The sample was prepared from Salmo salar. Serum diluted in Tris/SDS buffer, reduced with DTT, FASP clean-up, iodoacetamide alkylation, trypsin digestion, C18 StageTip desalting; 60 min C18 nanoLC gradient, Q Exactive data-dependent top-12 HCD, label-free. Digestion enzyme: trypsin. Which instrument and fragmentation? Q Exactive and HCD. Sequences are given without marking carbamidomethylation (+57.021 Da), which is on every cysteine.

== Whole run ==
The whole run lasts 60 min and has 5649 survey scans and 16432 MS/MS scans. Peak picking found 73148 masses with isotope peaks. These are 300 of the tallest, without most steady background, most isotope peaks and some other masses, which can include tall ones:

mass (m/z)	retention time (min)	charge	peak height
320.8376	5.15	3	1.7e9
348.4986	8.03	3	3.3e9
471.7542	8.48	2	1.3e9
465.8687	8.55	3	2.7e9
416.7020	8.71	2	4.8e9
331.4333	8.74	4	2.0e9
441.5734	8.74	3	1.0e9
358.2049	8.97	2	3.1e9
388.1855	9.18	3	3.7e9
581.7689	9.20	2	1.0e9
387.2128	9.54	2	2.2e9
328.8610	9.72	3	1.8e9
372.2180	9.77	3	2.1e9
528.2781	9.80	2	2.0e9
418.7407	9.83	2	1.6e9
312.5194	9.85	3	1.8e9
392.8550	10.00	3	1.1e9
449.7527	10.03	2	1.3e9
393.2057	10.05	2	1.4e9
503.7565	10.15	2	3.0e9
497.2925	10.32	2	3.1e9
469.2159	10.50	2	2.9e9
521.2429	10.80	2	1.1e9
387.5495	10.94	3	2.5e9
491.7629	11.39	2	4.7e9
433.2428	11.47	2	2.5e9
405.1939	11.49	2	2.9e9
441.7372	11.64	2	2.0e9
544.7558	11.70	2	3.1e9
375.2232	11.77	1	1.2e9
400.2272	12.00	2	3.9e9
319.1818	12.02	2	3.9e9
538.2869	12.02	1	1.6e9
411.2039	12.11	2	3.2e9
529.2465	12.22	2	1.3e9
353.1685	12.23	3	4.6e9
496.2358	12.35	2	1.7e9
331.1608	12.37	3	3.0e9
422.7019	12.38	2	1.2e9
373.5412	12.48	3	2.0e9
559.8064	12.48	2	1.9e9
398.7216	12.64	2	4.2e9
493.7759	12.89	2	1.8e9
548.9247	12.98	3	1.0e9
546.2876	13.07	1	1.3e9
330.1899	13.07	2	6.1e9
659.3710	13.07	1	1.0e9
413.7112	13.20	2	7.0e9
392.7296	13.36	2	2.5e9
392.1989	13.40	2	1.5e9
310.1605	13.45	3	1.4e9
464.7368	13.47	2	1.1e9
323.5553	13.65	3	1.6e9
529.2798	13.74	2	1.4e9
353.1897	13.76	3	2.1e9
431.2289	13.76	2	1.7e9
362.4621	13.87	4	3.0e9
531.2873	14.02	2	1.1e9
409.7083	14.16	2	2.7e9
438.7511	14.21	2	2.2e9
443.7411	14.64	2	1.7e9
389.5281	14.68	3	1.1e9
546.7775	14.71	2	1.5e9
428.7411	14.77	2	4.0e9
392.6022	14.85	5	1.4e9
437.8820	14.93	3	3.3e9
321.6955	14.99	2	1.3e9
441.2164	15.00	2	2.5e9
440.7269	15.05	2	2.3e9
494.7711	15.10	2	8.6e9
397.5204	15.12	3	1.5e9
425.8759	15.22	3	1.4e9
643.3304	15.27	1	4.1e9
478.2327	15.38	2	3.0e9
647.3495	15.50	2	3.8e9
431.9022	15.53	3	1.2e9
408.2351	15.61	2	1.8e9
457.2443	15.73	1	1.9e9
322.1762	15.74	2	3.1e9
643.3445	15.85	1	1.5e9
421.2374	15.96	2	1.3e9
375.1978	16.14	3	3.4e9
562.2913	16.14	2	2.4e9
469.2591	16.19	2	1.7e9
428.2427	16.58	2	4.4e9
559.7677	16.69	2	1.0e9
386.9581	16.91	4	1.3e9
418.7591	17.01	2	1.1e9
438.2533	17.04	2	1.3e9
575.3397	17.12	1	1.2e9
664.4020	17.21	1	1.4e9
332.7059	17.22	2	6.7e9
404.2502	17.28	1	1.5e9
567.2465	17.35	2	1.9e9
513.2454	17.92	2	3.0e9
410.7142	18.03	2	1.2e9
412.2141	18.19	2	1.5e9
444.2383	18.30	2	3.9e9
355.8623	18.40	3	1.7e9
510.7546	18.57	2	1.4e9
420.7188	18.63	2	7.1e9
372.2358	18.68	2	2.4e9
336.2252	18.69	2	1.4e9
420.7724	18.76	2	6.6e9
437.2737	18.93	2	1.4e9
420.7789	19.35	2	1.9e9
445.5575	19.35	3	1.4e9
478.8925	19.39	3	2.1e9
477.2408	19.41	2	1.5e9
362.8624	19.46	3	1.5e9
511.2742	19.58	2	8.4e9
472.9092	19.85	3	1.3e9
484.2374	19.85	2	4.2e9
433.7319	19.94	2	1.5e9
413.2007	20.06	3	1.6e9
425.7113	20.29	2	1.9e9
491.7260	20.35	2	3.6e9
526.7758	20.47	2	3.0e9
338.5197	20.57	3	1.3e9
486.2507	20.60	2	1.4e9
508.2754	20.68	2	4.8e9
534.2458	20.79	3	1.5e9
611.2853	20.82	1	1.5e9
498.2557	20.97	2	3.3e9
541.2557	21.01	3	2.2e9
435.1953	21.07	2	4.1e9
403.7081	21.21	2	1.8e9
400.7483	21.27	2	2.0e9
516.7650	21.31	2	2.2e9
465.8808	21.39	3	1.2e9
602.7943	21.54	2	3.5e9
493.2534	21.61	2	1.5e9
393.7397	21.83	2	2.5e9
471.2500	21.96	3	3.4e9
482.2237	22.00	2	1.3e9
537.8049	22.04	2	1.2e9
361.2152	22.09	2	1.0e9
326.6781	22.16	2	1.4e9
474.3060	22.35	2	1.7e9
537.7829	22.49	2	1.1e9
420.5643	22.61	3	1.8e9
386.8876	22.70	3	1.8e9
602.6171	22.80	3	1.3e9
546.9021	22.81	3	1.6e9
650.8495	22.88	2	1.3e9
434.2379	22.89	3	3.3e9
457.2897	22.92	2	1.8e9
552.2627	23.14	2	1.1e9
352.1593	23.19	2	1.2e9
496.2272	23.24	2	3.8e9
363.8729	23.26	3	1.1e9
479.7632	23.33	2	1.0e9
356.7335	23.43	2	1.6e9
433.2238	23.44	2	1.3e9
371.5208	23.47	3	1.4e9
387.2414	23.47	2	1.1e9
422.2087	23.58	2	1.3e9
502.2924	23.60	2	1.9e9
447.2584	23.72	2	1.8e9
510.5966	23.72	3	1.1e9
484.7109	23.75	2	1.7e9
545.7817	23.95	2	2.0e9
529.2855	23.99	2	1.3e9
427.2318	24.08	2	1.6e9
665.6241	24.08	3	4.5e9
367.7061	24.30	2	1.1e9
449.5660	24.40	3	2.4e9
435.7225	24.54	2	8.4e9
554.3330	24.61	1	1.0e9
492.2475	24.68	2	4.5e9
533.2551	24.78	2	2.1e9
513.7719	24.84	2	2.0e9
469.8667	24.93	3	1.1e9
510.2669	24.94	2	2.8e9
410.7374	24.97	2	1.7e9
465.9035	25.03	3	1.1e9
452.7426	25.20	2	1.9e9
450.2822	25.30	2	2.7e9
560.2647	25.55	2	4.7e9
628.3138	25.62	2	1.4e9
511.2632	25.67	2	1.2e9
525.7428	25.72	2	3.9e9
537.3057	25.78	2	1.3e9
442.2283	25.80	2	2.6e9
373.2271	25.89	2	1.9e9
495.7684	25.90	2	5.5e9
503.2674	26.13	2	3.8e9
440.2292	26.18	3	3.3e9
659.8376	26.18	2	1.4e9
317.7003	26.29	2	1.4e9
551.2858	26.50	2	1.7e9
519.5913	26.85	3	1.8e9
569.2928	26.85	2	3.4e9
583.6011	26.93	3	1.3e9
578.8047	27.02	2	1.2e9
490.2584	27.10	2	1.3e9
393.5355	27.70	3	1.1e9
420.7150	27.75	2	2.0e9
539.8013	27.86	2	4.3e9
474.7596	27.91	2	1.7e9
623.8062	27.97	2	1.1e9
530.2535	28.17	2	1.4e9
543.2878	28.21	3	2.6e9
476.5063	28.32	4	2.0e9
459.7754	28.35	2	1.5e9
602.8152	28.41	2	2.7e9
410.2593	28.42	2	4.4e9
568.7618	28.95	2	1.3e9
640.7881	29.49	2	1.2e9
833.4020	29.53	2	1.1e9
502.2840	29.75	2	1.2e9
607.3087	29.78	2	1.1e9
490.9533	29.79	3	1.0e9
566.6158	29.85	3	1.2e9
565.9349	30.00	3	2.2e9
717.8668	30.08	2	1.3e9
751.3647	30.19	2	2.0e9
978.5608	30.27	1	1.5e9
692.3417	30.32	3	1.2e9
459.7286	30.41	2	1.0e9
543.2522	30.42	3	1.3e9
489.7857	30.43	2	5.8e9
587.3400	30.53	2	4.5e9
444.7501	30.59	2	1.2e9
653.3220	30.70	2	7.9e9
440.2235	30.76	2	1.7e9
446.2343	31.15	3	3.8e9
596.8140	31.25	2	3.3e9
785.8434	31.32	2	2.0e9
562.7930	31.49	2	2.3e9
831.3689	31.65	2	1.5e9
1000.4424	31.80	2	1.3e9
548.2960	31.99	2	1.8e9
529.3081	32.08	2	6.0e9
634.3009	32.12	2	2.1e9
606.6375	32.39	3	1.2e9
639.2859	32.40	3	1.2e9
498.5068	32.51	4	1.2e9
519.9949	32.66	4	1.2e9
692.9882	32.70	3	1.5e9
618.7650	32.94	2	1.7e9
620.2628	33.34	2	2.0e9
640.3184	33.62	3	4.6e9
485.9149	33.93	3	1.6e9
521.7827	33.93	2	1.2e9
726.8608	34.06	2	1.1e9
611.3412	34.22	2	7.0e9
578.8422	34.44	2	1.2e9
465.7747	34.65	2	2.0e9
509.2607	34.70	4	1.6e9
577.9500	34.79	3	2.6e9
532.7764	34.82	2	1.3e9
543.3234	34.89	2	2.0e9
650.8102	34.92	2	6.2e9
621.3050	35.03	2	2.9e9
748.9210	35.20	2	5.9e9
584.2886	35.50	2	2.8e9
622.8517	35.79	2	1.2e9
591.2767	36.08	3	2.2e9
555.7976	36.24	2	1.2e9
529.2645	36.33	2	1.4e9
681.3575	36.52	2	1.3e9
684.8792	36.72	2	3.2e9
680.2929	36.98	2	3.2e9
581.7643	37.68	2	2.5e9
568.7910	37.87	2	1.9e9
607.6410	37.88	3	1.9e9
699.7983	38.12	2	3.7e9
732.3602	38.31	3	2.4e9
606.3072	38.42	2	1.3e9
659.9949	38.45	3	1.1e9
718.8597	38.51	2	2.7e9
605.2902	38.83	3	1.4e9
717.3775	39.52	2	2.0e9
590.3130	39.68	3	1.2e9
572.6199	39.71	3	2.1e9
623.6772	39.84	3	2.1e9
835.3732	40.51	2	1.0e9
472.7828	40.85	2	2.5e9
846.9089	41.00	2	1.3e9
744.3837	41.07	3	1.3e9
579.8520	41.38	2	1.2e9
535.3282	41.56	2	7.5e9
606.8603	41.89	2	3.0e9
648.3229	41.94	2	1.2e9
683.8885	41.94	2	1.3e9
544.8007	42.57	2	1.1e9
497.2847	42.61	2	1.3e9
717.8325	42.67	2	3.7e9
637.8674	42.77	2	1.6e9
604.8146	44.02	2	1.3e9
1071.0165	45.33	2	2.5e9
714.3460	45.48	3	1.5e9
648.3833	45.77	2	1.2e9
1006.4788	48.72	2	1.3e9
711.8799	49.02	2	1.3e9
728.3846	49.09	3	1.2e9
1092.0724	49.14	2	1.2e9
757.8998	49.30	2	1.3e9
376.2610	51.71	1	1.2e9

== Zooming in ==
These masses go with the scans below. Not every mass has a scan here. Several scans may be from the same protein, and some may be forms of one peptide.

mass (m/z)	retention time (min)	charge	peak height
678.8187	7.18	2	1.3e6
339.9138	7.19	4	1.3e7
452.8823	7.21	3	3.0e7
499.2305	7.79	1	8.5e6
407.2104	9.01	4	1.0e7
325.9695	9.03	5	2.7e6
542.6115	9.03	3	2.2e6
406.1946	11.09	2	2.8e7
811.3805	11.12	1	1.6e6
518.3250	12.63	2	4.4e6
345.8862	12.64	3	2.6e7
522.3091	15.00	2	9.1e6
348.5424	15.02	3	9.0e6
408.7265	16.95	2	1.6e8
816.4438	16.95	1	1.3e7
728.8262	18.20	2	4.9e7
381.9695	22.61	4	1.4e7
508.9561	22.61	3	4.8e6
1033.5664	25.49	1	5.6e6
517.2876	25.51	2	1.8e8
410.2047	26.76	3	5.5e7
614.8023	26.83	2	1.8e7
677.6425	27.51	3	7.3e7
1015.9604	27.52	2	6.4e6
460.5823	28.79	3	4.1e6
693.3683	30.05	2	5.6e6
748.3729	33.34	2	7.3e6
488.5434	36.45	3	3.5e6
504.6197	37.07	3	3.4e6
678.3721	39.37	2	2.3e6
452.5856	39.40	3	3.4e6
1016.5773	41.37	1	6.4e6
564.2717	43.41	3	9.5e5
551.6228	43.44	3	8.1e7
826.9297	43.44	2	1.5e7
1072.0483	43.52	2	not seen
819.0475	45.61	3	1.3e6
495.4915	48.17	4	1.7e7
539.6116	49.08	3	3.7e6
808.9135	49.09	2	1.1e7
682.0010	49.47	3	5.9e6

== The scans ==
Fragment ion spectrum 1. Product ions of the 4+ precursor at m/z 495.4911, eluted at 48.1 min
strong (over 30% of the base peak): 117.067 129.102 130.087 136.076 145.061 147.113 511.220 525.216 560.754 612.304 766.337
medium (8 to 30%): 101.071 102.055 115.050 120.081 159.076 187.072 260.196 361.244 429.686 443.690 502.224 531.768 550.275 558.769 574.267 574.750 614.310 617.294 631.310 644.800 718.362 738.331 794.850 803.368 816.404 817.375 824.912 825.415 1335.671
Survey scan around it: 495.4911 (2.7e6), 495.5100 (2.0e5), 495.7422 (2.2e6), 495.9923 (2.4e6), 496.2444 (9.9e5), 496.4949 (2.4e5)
Rank 1: no reliable match

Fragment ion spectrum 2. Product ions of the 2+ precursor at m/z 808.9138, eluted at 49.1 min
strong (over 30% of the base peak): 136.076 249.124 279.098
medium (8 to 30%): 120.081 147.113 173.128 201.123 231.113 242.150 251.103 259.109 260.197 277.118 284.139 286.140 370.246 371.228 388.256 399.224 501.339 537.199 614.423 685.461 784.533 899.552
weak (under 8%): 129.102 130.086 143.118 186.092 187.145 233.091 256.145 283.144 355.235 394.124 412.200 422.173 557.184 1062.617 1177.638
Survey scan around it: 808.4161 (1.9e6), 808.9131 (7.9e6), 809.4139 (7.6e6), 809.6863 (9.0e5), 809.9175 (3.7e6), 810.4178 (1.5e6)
Rank 1: EFYDYDVALIQLK
Chance of being right: 0.99
Alternatives: none in contention
Interpreted peaks: 120.081 -> imm F | 129.102 -> y1-H2O | 130.086 -> y1-NH3 | 136.076 -> imm Y | 147.113 -> y1 | 242.150 -> internal-IQ | 249.124 -> a2 | 251.103 -> internal-YD-CO | 259.109 -> b2-H2O | 260.197 -> y2 | 277.118 -> b2 | 279.098 -> internal-YD | 286.140 -> internal-DVA | 355.235 -> internal-LIQ | 370.246 -> y3-H2O | 371.228 -> y3-NH3 | 388.256 -> y3 | 394.124 -> internal-DYD | 399.224 -> internal-DVAL | 422.173 -> b3-H2O | 501.339 -> y4 | 537.199 -> b4-H2O | 557.184 -> internal-YDYD | 614.423 -> y5 | 685.461 -> y6 | 784.533 -> y7 | 899.552 -> y8 | 1062.617 -> y9 | 1177.638 -> y10

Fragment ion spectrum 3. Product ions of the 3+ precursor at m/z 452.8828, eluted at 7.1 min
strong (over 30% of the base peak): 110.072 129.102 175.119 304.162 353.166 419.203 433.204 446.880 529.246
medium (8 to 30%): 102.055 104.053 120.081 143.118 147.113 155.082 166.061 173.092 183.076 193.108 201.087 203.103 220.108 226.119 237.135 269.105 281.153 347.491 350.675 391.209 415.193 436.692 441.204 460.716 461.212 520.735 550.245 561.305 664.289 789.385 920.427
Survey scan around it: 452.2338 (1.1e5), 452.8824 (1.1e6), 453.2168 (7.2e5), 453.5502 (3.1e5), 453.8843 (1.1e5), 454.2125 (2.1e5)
Rank 1: EAVHMNNKEER
Chance of being right: 0.99
Alternatives: none in contention
Interpreted peaks: 102.055 -> a1 | 104.053 -> imm M | 110.072 -> imm H | 173.092 -> a2 | 175.119 -> y1 | 183.076 -> b2-H2O | 201.087 -> b2 | 237.135 -> internal-VH | 269.105 -> internal-HM | 281.153 -> y4^2 | 304.162 -> y2 | 353.166 -> y8^3 | 415.193 -> y3-H2O | 419.203 -> b4-H2O | 433.204 -> y3 | 446.880 -> precursor-H2O^3 | 460.716 -> y7^2 | 520.735 -> y8-NH3^2 | 529.246 -> y8^2 | 550.245 -> b5-H2O | 664.289 -> b6-H2O | 789.385 -> y6 | 920.427 -> y7

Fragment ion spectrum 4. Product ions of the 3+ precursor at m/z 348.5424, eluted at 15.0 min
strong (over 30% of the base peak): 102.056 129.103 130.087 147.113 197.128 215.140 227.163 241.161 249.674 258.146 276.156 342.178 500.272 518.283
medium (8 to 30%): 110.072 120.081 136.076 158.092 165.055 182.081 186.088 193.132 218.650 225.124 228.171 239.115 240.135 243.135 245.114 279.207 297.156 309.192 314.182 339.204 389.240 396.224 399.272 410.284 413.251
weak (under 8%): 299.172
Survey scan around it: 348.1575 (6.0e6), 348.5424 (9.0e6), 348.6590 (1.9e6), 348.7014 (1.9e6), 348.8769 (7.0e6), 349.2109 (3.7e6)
Rank 1: VKNAIELEK
Chance of being right: 0.99
Alternatives: none in contention
Interpreted peaks: 102.056 -> imm E | 129.103 -> y1-H2O | 130.087 -> y1-NH3 | 147.113 -> y1 | 228.171 -> b2 | 258.146 -> y2-H2O | 276.156 -> y2 | 299.172 -> internal-NAI | 314.182 -> internal-KNA | 389.240 -> y3 | 396.224 -> b4-NH3 | 413.251 -> b4 | 500.272 -> y4-H2O | 518.283 -> y4

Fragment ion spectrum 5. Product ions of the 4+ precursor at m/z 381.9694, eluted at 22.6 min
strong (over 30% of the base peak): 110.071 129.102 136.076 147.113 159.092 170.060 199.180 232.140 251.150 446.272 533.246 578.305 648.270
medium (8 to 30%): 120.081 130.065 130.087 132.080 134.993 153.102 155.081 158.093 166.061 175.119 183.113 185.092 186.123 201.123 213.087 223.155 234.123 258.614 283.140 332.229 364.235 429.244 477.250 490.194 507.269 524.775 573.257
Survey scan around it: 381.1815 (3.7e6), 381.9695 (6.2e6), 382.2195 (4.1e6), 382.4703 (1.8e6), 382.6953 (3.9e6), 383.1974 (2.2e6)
Rank 1: IILHPDYNINGKK
Chance of being right: 0.90
Alternatives: none in contention
Interpreted peaks: 110.071 -> imm H | 129.102 -> y1-H2O | 130.087 -> y1-NH3 | 136.076 -> imm Y | 147.113 -> y1 | 199.180 -> a2 | 332.229 -> y3 | 364.235 -> internal-ILH | 429.244 -> y4-NH3 | 446.272 -> y4 | 490.194 -> internal-PDYN | 524.775 -> y9^2

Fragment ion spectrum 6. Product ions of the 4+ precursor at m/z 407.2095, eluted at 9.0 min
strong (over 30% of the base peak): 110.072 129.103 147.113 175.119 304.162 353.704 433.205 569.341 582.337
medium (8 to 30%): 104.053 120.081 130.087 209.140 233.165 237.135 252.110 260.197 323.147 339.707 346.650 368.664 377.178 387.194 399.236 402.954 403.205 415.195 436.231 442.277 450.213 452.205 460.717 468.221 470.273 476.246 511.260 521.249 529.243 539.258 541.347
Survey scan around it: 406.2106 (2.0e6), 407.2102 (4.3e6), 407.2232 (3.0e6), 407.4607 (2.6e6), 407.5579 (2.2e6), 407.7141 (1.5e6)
Against scan 3, the neutral mass is about 269.18 Da heavier. The peaks in common include that scan's y1, y2, y3, y7^2 and y8^2. Moved by the same mass: that scan's b2 to 470.273 (b4 here).
Rank 1: IREAVHMNNKEER
Chance of being right: 0.99
Alternatives: none in contention
Interpreted peaks: 104.053 -> imm M | 110.072 -> imm H | 175.119 -> y1 | 209.140 -> internal-VH-CO | 237.135 -> internal-VH | 304.162 -> y2 | 353.704 -> b6^2 | 399.236 -> b3 | 402.954 -> precursor-NH3^4 | 403.205 -> precursor-NH3^4 iso1 | 415.195 -> y3-H2O | 433.205 -> y3 | 442.277 -> a4 | 452.205 -> y7-NH3^2 | 460.717 -> y7^2 | 470.273 -> b4 | 476.246 -> b8^2 | 529.243 -> y8^2 | 541.347 -> a5 | 569.341 -> b5

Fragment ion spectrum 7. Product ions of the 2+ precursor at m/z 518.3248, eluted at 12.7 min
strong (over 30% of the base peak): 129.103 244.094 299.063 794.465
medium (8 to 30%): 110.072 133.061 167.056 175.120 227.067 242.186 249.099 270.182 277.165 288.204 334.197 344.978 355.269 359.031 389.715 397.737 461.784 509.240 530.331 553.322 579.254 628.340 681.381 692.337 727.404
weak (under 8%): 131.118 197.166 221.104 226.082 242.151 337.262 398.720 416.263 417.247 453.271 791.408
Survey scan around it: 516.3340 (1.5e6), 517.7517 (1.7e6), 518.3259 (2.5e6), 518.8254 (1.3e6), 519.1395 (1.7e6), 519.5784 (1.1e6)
Rank 1: LKLQHQLR
Chance of being right: 0.99
Alternatives: none in contention
Interpreted peaks: 110.072 -> imm H | 175.120 -> y1 | 242.186 -> b2 | 277.165 -> y4^2 | 288.204 -> y2 | 337.262 -> b3-H2O | 355.269 -> b3 | 397.737 -> y6^2 | 416.263 -> y3 | 453.271 -> y7-NH3^2 | 461.784 -> y7^2 | 553.322 -> y4 | 681.381 -> y5 | 794.465 -> y6

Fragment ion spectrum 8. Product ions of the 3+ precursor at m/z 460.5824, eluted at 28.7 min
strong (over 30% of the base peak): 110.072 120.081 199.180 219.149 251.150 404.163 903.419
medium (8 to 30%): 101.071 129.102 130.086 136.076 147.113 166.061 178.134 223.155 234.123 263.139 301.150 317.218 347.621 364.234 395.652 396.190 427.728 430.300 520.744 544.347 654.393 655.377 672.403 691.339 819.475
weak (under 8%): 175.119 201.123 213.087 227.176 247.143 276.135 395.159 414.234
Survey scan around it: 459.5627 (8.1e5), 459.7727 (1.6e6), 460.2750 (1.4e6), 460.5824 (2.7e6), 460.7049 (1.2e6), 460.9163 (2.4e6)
Rank 1: IILHPDYNIN(-nh3)GK
Chance of being right: 0.60
Alternatives: IILHPDYN(-nh3)INGK - 0.10; other - 0.30
Interpreted peaks (first sequence): 110.072 -> imm H | 129.102 -> y1-H2O | 130.086 -> y1-NH3 | 136.076 -> imm Y | 147.113 -> y1 | 199.180 -> a2 | 227.176 -> b2 | 301.150 -> y3 | 364.234 -> internal-ILH | 414.234 -> y4 | 520.744 -> y9^2 | 691.339 -> y6 | 903.419 -> y8

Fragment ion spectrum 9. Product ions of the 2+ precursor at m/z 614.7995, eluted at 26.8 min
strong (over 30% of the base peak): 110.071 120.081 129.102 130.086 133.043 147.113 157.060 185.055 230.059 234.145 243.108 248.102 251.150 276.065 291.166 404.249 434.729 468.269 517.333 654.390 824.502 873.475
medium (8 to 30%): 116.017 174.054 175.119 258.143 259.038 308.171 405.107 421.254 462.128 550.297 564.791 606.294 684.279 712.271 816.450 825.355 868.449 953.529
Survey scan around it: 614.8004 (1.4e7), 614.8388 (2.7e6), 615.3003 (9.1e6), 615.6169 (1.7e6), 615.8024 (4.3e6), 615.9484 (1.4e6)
Rank 1: CDEGLHLLGSK
Chance of being right: 0.90
Alternatives: none in contention
Interpreted peaks: 110.071 -> imm H | 129.102 -> y1-H2O | 130.086 -> y1-NH3 | 133.043 -> a1 | 147.113 -> y1 | 234.145 -> y2 | 251.150 -> internal-LH | 258.143 -> internal-LGS | 276.065 -> b2 | 291.166 -> y3 | 308.171 -> internal-GLH | 404.249 -> y4 | 405.107 -> b3 | 421.254 -> internal-GLHL | 462.128 -> b4 | 468.269 -> y9-H2O^2 | 517.333 -> y5 | 606.294 -> precursor-NH3^2 | 654.390 -> y6 | 684.279 -> a6 | 712.271 -> b6 | 824.502 -> y8 | 825.355 -> b7

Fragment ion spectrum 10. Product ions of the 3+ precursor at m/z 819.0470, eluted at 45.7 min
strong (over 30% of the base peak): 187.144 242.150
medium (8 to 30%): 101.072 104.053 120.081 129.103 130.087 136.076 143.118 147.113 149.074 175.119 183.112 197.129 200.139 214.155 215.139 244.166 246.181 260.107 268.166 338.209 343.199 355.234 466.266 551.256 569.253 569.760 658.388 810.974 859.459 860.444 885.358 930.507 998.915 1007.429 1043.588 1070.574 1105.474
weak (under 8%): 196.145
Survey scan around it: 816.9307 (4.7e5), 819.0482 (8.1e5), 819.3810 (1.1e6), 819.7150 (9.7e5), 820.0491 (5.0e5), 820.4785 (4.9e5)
Rank 1: TIQVGVISWGTNDLCPGGNSDVK plus a calcium ion in place of two protons (+37.947 Da), site not determined
Chance of being right: 0.40
Alternatives: other - 0.60
Interpreted peaks: 101.072 -> imm Q | 129.103 -> y1-H2O | 130.087 -> y1-NH3 | 147.113 -> y1 | 187.144 -> a2 | 197.129 -> b2-H2O | 215.139 -> b2 | 246.181 -> y2 | 343.199 -> b3 | 998.915 -> y19-NH3^2 | 1007.429 -> y19^2

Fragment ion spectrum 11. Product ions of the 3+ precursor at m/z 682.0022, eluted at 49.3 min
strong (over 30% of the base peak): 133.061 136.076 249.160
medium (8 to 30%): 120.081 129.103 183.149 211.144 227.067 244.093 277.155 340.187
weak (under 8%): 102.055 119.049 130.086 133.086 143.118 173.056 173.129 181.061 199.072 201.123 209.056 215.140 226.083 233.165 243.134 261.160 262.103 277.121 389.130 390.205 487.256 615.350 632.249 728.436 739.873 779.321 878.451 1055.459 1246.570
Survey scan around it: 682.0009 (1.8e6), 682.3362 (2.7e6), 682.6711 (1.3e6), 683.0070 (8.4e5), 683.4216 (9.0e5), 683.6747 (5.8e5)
Rank 1: YLGDDTKDFKPLEFLEN
Chance of being right: 0.90
Alternatives: none in contention
Interpreted peaks: 102.055 -> imm E | 120.081 -> imm F | 133.061 -> y1 | 136.076 -> imm Y | 173.056 -> internal-GD | 183.149 -> internal-PL-CO | 211.144 -> internal-PL | 215.140 -> internal-LE-CO | 233.165 -> internal-FL-CO | 243.134 -> internal-LE | 244.093 -> y2-H2O | 249.160 -> a2 | 261.160 -> internal-FL | 262.103 -> y2 | 277.121 -> internal-EF | 277.155 -> b2 | 340.187 -> internal-PLE | 389.130 -> internal-GDDT | 390.205 -> internal-LEF | 487.256 -> internal-PLEF | 1055.459 -> b9

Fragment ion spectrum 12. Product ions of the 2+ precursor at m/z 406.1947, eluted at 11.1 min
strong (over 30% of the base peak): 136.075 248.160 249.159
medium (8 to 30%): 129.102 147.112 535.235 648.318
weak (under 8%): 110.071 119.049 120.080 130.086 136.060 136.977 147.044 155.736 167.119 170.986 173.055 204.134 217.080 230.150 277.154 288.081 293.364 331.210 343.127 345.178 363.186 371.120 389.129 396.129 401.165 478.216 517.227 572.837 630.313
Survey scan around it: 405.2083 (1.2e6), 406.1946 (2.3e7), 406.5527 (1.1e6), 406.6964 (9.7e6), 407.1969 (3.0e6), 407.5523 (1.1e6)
Rank 1: YLGDDTK
Chance of being right: 0.99
Alternatives: none in contention
Interpreted peaks: 129.102 -> y1-H2O | 130.086 -> y1-NH3 | 136.075 -> imm Y | 147.112 -> y1 | 173.055 -> internal-GD | 217.080 -> internal-DT | 230.150 -> y2-H2O | 248.160 -> y2 | 249.159 -> a2 | 277.154 -> b2 | 288.081 -> internal-GDD | 345.178 -> y3-H2O | 363.186 -> y3 | 389.129 -> internal-GDDT | 401.165 -> internal-LGDD | 478.216 -> y4 | 517.227 -> y5-H2O | 535.235 -> y5 | 630.313 -> y6-H2O | 648.318 -> y6

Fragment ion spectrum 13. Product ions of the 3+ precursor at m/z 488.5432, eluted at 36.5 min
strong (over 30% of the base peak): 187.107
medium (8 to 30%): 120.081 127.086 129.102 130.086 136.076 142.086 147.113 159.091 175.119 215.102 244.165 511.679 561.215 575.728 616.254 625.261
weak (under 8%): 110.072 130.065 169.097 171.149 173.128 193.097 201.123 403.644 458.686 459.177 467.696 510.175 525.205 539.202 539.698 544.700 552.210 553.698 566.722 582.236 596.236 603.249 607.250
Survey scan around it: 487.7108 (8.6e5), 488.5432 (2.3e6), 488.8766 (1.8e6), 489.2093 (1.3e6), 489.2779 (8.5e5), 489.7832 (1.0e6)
Rank 1: DVVTDNFLCTGGK plus a calcium ion in place of two protons (+37.947 Da), site not determined
Chance of being right: 0.40
Alternatives: other - 0.60
Interpreted peaks: 120.081 -> imm F | 129.102 -> y1-H2O | 130.086 -> y1-NH3 | 147.113 -> y1 | 173.128 -> internal-VT-CO | 187.107 -> a2 | 201.123 -> internal-VT | 215.102 -> b2 | 525.205 -> y9^2 | 566.722 -> y10-H2O^2 | 575.728 -> y10^2 | 616.254 -> y11-H2O^2 | 625.261 -> y11^2

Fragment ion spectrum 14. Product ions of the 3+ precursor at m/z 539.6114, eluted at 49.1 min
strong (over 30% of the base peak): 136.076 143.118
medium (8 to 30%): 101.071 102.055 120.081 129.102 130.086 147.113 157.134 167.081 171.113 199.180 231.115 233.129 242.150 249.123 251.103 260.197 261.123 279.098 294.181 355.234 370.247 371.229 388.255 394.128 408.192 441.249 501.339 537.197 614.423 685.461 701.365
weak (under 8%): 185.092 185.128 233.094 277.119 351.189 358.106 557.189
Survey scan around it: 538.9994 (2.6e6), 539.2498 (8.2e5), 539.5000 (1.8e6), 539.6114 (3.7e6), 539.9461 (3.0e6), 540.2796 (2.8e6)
The same neutral mass as scan 2, in a different charge state and at about the same time. The peaks in common include scan 2's b2, y1, y2, y3, y4, y5 and y6.
Rank 1: EFYDYDVALIQLK
Chance of being right: 0.99
Alternatives: none in contention
Interpreted peaks: 101.071 -> imm Q | 102.055 -> a1 | 120.081 -> imm F | 129.102 -> y1-H2O | 130.086 -> y1-NH3 | 136.076 -> imm Y | 147.113 -> y1 | 249.123 -> a2 | 260.197 -> y2 | 277.119 -> b2 | 355.234 -> internal-LIQ | 370.247 -> y3-H2O | 371.229 -> y3-NH3 | 388.255 -> y3 | 394.128 -> internal-DYD | 501.339 -> y4 | 537.197 -> b4-H2O | 557.189 -> internal-YDYD | 614.423 -> y5 | 685.461 -> y6

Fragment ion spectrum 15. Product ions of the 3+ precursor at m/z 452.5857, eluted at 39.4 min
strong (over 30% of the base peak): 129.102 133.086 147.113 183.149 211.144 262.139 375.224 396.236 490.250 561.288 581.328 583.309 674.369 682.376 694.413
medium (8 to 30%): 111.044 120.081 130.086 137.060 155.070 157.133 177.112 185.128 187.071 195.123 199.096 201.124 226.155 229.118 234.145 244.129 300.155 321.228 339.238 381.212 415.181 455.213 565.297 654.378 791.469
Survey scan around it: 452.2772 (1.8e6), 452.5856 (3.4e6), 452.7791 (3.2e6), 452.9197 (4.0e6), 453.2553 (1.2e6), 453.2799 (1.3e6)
Rank 1: KPLEDVLADLDK
Chance of being right: 0.99
Alternatives: none in contention
Interpreted peaks: 129.102 -> y1-H2O | 130.086 -> y1-NH3 | 147.113 -> y1 | 157.133 -> internal-LA-CO | 183.149 -> internal-PL-CO | 185.128 -> internal-LA | 187.071 -> internal-AD | 201.124 -> internal-DL-CO | 211.144 -> internal-PL | 226.155 -> b2 | 229.118 -> internal-DL | 244.129 -> y2-H2O | 262.139 -> y2 | 300.155 -> internal-LAD | 321.228 -> b3-H2O | 339.238 -> b3 | 375.224 -> y3 | 415.181 -> internal-ADLD | 455.213 -> internal-PLED | 490.250 -> y4 | 561.288 -> y5 | 565.297 -> b5-H2O | 583.309 -> b5 | 654.378 -> a6 | 674.369 -> y6 | 682.376 -> b6

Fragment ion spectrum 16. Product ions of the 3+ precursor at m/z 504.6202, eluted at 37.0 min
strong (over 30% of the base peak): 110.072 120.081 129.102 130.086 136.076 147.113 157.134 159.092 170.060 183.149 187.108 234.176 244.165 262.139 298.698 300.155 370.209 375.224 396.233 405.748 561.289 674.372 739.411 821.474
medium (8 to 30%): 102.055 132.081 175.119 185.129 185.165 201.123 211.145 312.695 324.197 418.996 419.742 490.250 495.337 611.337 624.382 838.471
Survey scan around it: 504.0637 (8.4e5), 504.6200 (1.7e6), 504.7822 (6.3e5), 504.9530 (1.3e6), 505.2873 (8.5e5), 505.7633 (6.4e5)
Against scan 15, the neutral mass is about 156.10 Da heavier. Shared peaks include that scan's y1, y2, y3, y4, y5 and y6. Shifted by that mass: that scan's b3 to 495.337 (b4 here), b5 to 739.411 (b6 here), b6 to 838.471 (b7 here).
Rank 1: RKPLEDVLADLDK
Chance of being right: 0.99
Alternatives: none in contention
Interpreted peaks: 102.055 -> imm E | 129.102 -> y1-H2O | 130.086 -> y1-NH3 | 147.113 -> y1 | 262.139 -> y2 | 300.155 -> internal-LAD | 312.695 -> b5^2 | 370.209 -> b6^2 | 375.224 -> y3 | 419.742 -> b7^2 | 490.250 -> y4 | 495.337 -> b4 | 561.289 -> y5 | 624.382 -> b5 | 674.372 -> y6 | 739.411 -> b6 | 838.471 -> b7

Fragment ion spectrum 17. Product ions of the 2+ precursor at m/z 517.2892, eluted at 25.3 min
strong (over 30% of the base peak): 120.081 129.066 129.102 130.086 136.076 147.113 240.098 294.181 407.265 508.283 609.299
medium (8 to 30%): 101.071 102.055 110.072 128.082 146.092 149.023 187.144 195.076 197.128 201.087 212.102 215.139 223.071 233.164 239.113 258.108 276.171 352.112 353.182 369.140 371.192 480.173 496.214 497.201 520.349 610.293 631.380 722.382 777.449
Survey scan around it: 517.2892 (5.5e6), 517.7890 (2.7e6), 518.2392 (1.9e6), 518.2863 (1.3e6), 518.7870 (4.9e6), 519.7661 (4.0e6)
Rank 1: QQEQILFK
Chance of being right: 0.99
Alternatives: none in contention
Interpreted peaks: 101.071 -> a1 | 102.055 -> imm E | 120.081 -> imm F | 129.102 -> y1-H2O | 130.086 -> y1-NH3 | 147.113 -> y1 | 239.113 -> b2-H2O | 240.098 -> b2-NH3 | 258.108 -> internal-QE | 276.171 -> y2-H2O | 294.181 -> y2 | 353.182 -> internal-EQI-H2O | 369.140 -> b3-NH3 | 371.192 -> internal-EQI | 407.265 -> y3 | 496.214 -> b4-H2O | 497.201 -> b4-NH3 | 508.283 -> precursor-H2O^2 | 520.349 -> y4 | 609.299 -> b5-H2O | 631.380 -> y5-NH3 | 722.382 -> b6-H2O | 777.449 -> y6

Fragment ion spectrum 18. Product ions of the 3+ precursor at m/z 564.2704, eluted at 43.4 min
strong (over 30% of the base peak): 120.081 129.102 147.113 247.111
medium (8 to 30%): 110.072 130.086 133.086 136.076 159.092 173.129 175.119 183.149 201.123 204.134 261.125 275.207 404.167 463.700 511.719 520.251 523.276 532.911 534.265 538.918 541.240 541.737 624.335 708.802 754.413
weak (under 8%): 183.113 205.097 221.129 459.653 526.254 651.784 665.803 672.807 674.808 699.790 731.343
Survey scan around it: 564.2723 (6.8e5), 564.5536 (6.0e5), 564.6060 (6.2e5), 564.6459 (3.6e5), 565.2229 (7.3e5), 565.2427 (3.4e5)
Rank 1: NPLEEVSFISFDKK plus a calcium ion in place of two protons (+37.947 Da), site not determined
Chance of being right: 0.40
Alternatives: other - 0.60
Interpreted peaks: 120.081 -> imm F | 129.102 -> y1-H2O | 130.086 -> y1-NH3 | 147.113 -> y1 | 275.207 -> y2 | 526.254 -> y13^3 | 624.335 -> y5 | 674.808 -> y11-H2O^2 | 731.343 -> y12-H2O^2

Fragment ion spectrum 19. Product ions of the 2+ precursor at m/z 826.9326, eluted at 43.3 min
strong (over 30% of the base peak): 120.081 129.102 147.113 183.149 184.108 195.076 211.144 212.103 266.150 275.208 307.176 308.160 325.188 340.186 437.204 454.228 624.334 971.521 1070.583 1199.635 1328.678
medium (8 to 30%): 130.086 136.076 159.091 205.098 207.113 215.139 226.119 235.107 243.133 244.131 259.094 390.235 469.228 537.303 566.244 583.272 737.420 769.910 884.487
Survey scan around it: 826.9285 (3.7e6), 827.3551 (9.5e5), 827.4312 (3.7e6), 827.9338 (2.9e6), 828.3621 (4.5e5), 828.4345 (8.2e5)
Rank 1: NPLEEVSFISFDKK
Chance of being right: 0.99
Alternatives: none in contention
Interpreted peaks: 120.081 -> imm F | 129.102 -> y1-H2O | 130.086 -> y1-NH3 | 147.113 -> y1 | 183.149 -> internal-PL-CO | 184.108 -> a2 | 195.076 -> b2-NH3 | 207.113 -> internal-SF-CO | 211.144 -> internal-PL | 212.103 -> b2 | 215.139 -> internal-LE-CO | 235.107 -> internal-SF | 243.133 -> internal-LE | 244.131 -> internal-DK | 259.094 -> internal-EE | 275.208 -> y2 | 307.176 -> b3-H2O | 308.160 -> b3-NH3 | 325.188 -> b3 | 340.186 -> internal-PLE | 390.235 -> y3 | 437.204 -> b4-NH3 | 454.228 -> b4 | 469.228 -> internal-PLEE | 537.303 -> y4 | 566.244 -> b5-NH3 | 583.272 -> b5 | 624.334 -> y5 | 737.420 -> y6 | 769.910 -> y13^2 | 884.487 -> y7 | 971.521 -> y8 | 1070.583 -> y9 | 1199.635 -> y10 | 1328.678 -> y11

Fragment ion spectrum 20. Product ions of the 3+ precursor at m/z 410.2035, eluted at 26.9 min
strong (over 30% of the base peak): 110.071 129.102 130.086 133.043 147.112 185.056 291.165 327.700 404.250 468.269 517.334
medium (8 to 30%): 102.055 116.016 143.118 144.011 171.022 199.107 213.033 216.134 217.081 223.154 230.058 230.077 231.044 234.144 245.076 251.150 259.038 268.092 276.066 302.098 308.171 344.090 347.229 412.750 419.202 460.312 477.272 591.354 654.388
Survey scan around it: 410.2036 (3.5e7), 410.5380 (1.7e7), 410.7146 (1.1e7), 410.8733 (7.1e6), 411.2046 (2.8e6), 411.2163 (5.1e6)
The same neutral mass as scan 9, in a different charge state and at about the same time. Shared peaks include scan 9's b2, y1, y2, y3, y4, y5 and y6.
Rank 1: CDEGLHLLGSK
Chance of being right: 0.99
Alternatives: none in contention
Interpreted peaks: 102.055 -> imm E | 110.071 -> imm H | 129.102 -> y1-H2O | 130.086 -> y1-NH3 | 133.043 -> a1 | 147.112 -> y1 | 216.134 -> y2-H2O | 217.081 -> internal-DE-CO | 223.154 -> internal-LH-CO | 234.144 -> y2 | 245.076 -> internal-DE | 251.150 -> internal-LH | 276.066 -> b2 | 291.165 -> y3 | 302.098 -> internal-DEG | 308.171 -> internal-GLH | 327.700 -> y6^2 | 404.250 -> y4 | 412.750 -> y8^2 | 468.269 -> y9-H2O^2 | 477.272 -> y9^2 | 517.334 -> y5 | 654.388 -> y6

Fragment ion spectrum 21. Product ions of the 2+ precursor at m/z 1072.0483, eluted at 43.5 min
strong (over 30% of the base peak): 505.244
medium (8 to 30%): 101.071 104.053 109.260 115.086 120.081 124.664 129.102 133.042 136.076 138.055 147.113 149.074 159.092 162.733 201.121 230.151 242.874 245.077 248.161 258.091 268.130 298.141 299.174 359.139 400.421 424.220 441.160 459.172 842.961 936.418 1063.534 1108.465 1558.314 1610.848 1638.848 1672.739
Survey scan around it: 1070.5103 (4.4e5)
Rank 1: EDVDISINIRPICIPCTK
Chance of being right: 0.90
Alternatives: none in contention
Interpreted peaks: 129.102 -> y1-H2O | 133.042 -> imm C(cam) | 147.113 -> y1 | 201.121 -> internal-IS | 230.151 -> y2-H2O | 245.077 -> b2 | 248.161 -> y2 | 258.091 -> internal-PC | 359.139 -> internal-PCT | 441.160 -> b4-H2O | 459.172 -> b4 | 505.244 -> y4 | 842.961 -> y14^2 | 1063.534 -> precursor-NH3^2 | 1610.848 -> a14 | 1638.848 -> b14

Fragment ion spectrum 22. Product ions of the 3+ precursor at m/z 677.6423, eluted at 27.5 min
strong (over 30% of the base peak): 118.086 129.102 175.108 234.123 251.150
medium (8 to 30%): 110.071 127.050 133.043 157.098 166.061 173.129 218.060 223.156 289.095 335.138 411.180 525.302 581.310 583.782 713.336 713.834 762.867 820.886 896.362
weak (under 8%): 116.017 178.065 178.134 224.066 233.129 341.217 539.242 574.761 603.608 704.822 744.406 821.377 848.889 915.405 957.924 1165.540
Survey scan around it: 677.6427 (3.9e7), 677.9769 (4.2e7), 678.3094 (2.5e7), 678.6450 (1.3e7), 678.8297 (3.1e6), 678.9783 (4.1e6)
Rank 1: LHCQNQDLRPYVDGCGV
Chance of being right: 0.99
Alternatives: none in contention
Interpreted peaks: 110.071 -> imm H | 118.086 -> y1 | 133.043 -> imm C(cam) | 157.098 -> y2-H2O | 175.108 -> y2 | 218.060 -> internal-GC | 223.156 -> a2 | 251.150 -> b2 | 289.095 -> internal-CQ | 335.138 -> y3 | 411.180 -> b3 | 539.242 -> b4 | 574.761 -> b9-NH3^2 | 704.822 -> b11-NH3^2 | 713.336 -> b11^2 | 713.834 -> b11^2 iso1 | 762.867 -> b12^2 | 848.889 -> b14^2 | 896.362 -> b7 | 1165.540 -> b9

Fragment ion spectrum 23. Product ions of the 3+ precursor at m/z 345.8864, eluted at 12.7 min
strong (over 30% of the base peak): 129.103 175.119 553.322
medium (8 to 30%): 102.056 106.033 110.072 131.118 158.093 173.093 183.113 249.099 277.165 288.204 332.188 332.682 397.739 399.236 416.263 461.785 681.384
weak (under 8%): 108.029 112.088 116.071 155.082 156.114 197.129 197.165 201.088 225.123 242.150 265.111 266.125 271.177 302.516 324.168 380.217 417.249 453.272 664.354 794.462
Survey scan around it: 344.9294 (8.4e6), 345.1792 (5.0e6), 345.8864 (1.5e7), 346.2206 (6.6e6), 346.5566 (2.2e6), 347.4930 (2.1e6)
Same neutral mass as scan 7, in a different charge state and at about the same time. Shared peaks include scan 7's y2, y3, y4, y4^2, y5, y6, y6^2 and y7^2.
Rank 1: LKLQHQLR
Chance of being right: 0.99
Alternatives: none in contention
Interpreted peaks: 110.072 -> imm H | 112.088 -> imm R-NH3 | 158.093 -> y1-NH3 | 175.119 -> y1 | 242.150 -> internal-LQ | 266.125 -> internal-QH | 271.177 -> y2-NH3 | 277.165 -> y4^2 | 288.204 -> y2 | 332.682 -> y5-NH3^2 | 397.739 -> y6^2 | 399.236 -> y3-NH3 | 416.263 -> y3 | 453.272 -> y7-NH3^2 | 461.785 -> y7^2 | 553.322 -> y4 | 664.354 -> y5-NH3 | 681.384 -> y5 | 794.462 -> y6

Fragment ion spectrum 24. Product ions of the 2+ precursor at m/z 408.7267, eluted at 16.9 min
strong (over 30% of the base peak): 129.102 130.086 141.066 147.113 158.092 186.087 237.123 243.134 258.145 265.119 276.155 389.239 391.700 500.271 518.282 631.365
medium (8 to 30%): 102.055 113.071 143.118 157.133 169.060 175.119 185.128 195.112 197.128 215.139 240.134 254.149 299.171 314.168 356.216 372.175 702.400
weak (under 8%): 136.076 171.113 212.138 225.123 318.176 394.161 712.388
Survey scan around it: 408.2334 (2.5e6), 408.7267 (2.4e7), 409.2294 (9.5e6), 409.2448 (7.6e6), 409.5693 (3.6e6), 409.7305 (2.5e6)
Compared with scan 4, this peptide measures about 227.17 Da lighter. Recurring here: scan 4's y1, y2, y3 and y4. Moved by the same mass: that scan's b4 to 186.087 (b2 here).
Rank 1: NAIELEK
Chance of being right: 0.99
Alternatives: none in contention
Interpreted peaks: 102.055 -> imm E | 129.102 -> y1-H2O | 130.086 -> y1-NH3 | 147.113 -> y1 | 157.133 -> internal-AI-CO | 158.092 -> a2 | 169.060 -> b2-NH3 | 185.128 -> internal-AI | 186.087 -> b2 | 215.139 -> internal-IE-CO | 225.123 -> internal-IE-H2O | 243.134 -> internal-IE | 258.145 -> y2-H2O | 276.155 -> y2 | 299.171 -> b3 | 314.168 -> internal-AIE | 356.216 -> internal-IEL | 372.175 -> internal-ELE | 389.239 -> y3 | 500.271 -> y4-H2O | 518.282 -> y4 | 631.365 -> y5 | 702.400 -> y6

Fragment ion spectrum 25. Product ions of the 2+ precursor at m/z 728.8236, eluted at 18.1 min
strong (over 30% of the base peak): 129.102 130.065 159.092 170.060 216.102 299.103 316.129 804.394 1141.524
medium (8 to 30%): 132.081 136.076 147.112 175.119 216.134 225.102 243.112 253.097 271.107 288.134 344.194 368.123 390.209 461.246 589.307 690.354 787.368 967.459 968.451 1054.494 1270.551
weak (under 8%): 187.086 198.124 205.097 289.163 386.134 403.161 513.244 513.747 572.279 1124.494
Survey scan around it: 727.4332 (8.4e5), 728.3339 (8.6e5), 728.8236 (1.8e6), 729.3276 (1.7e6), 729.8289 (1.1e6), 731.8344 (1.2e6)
Rank 1: WESSYNTQATNR
Chance of being right: 0.99
Alternatives: none in contention
Interpreted peaks: 136.076 -> imm Y | 159.092 -> imm W | 175.119 -> y1 | 288.134 -> a2 | 289.163 -> y2 | 316.129 -> b2 | 390.209 -> y3 | 403.161 -> b3 | 461.246 -> y4 | 572.279 -> y5-NH3 | 589.307 -> y5 | 690.354 -> y6 | 787.368 -> y7-NH3 | 804.394 -> y7 | 967.459 -> y8 | 1054.494 -> y9 | 1124.494 -> y10-NH3 | 1141.524 -> y10

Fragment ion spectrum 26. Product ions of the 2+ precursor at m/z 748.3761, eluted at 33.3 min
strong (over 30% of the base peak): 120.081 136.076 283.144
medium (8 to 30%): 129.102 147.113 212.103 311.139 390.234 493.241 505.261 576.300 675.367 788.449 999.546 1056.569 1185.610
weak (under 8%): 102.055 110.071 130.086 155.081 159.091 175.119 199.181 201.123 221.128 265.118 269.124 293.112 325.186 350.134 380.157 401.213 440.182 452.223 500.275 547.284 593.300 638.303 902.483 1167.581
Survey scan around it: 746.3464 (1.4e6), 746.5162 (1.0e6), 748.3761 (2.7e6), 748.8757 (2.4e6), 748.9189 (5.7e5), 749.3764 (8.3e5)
Rank 1: FYEGPNLVADSGVK
Chance of being right: 0.99
Alternatives: none in contention
Interpreted peaks: 102.055 -> imm E | 120.081 -> imm F | 129.102 -> y1-H2O | 130.086 -> y1-NH3 | 136.076 -> imm Y | 147.113 -> y1 | 155.081 -> internal-GP | 212.103 -> internal-PN | 265.118 -> internal-YE-CO | 269.124 -> internal-GPN | 283.144 -> a2 | 293.112 -> internal-YE | 311.139 -> b2 | 325.186 -> internal-PNL | 350.134 -> internal-YEG | 390.234 -> y4 | 440.182 -> b3 | 500.275 -> y10^2 | 505.261 -> y5 | 576.300 -> y6 | 675.367 -> y7 | 788.449 -> y8 | 902.483 -> y9 | 999.546 -> y10 | 1056.569 -> y11 | 1185.610 -> y12

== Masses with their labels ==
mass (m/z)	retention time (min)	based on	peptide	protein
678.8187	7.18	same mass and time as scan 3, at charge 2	EAVHMNNKEER	C3/C5 convertase (A0A1S3L2E5)
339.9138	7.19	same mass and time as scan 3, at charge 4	EAVHMNNKEER	C3/C5 convertase (A0A1S3L2E5)
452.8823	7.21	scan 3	EAVHMNNKEER	C3/C5 convertase (A0A1S3L2E5)
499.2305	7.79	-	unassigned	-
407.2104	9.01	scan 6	IREAVHMNNKEER	C3/C5 convertase (A0A1S3L2E5)
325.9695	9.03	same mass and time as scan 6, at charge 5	IREAVHMNNKEER	C3/C5 convertase (A0A1S3L2E5)
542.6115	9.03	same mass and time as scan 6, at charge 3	IREAVHMNNKEER	C3/C5 convertase (A0A1S3L2E5)
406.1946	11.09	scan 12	YLGDDTK	C3/C5 convertase (A0A1S3L2E5)
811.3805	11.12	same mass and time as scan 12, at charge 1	YLGDDTK	C3/C5 convertase (A0A1S3L2E5)
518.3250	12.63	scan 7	LKLQHQLR	C3/C5 convertase (A0A1S3L2E5)
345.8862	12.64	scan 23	LKLQHQLR	C3/C5 convertase (A0A1S3L2E5)
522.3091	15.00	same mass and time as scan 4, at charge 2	VKNAIELEK	C3/C5 convertase (A0A1S3L2E5)
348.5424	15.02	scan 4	VKNAIELEK	C3/C5 convertase (A0A1S3L2E5)
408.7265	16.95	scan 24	NAIELEK	C3/C5 convertase (A0A1S3L2E5)
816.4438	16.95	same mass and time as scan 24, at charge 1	NAIELEK	C3/C5 convertase (A0A1S3L2E5)
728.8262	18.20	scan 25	WESSYNTQATNR	LYSC2
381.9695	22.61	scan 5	IILHPDYNINGKK	C3/C5 convertase (A0A1S3L2E5)
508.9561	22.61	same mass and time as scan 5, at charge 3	IILHPDYNINGKK	C3/C5 convertase (A0A1S3L2E5)
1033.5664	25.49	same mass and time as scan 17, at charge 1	QQEQILFK	C3/C5 convertase (A0A1S3L2E5)
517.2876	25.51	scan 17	QQEQILFK	C3/C5 convertase (A0A1S3L2E5)
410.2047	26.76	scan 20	CDEGLHLLGSK	C3/C5 convertase (A0A1S3L2E5)
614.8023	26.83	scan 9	CDEGLHLLGSK	C3/C5 convertase (A0A1S3L2E5)
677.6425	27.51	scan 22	LHCQNQDLRPYVDGCGV	LYSC2
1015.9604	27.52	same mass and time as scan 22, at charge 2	LHCQNQDLRPYVDGCGV	LYSC2
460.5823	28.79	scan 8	IILHPDYNIN(-nh3)GK (uncertain)	C3/C5 convertase (A0A1S3L2E5), if the peptide is right
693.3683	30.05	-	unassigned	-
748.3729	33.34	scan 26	FYEGPNLVADSGVK	thbs4a
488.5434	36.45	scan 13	DVVTDNFLCTGGK with a calcium ion in place of two protons (+37.947 Da); the site is not settled (only a guess)	C3/C5 convertase (A0A1S3L2E5), if the peptide is right
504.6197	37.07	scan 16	RKPLEDVLADLDK	C3/C5 convertase (A0A1S3L2E5)
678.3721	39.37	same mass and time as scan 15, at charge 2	KPLEDVLADLDK	C3/C5 convertase (A0A1S3L2E5)
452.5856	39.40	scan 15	KPLEDVLADLDK	C3/C5 convertase (A0A1S3L2E5)
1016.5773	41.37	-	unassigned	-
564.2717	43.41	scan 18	NPLEEVSFISFDKK + a calcium ion in place of two protons (+37.947 Da) (site open) (only a guess)	C3/C5 convertase (A0A1S3L2E5), if the peptide is right
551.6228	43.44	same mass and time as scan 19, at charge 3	NPLEEVSFISFDKK	C3/C5 convertase (A0A1S3L2E5)
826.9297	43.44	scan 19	NPLEEVSFISFDKK	C3/C5 convertase (A0A1S3L2E5)
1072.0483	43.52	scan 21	EDVDISINIRPICIPCTK	C3/C5 convertase (A0A1S3L2E5)
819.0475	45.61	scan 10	TIQVGVISWGTNDLCPGGNSDVK and a calcium ion in place of two protons (+37.947 Da), position not fixed by the fragments (only a guess)	C3/C5 convertase (A0A1S3L2E5), if the peptide is right
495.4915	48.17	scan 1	unassigned	-
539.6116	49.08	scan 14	EFYDYDVALIQLK	C3/C5 convertase (A0A1S3L2E5)
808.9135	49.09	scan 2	EFYDYDVALIQLK	C3/C5 convertase (A0A1S3L2E5)
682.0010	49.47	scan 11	YLGDDTKDFKPLEFLEN	C3/C5 convertase (A0A1S3L2E5)

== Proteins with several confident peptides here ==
- Scans 2, 3, 4, 5, 6, 7, 9, 11, 12, 14, 15, 16, 17, 19, 20, 21, 23 and 24: 15 peptides of C3/C5 convertase (LOC106563698, A0A1S3L2E5). These scans cover residues 186-196, 324-336, 399-411, 447-455, 548-560, 566-596, 613-634, 645-652 and 757-773 of its 773 residues. Scans 8, 10, 13 and 18 may belong here too.
- Scans 22 and 25: 2 peptides of lysozyme (LYSC2, B5XA65). These scans cover residues 49-60 and 128-144 of its 144 residues.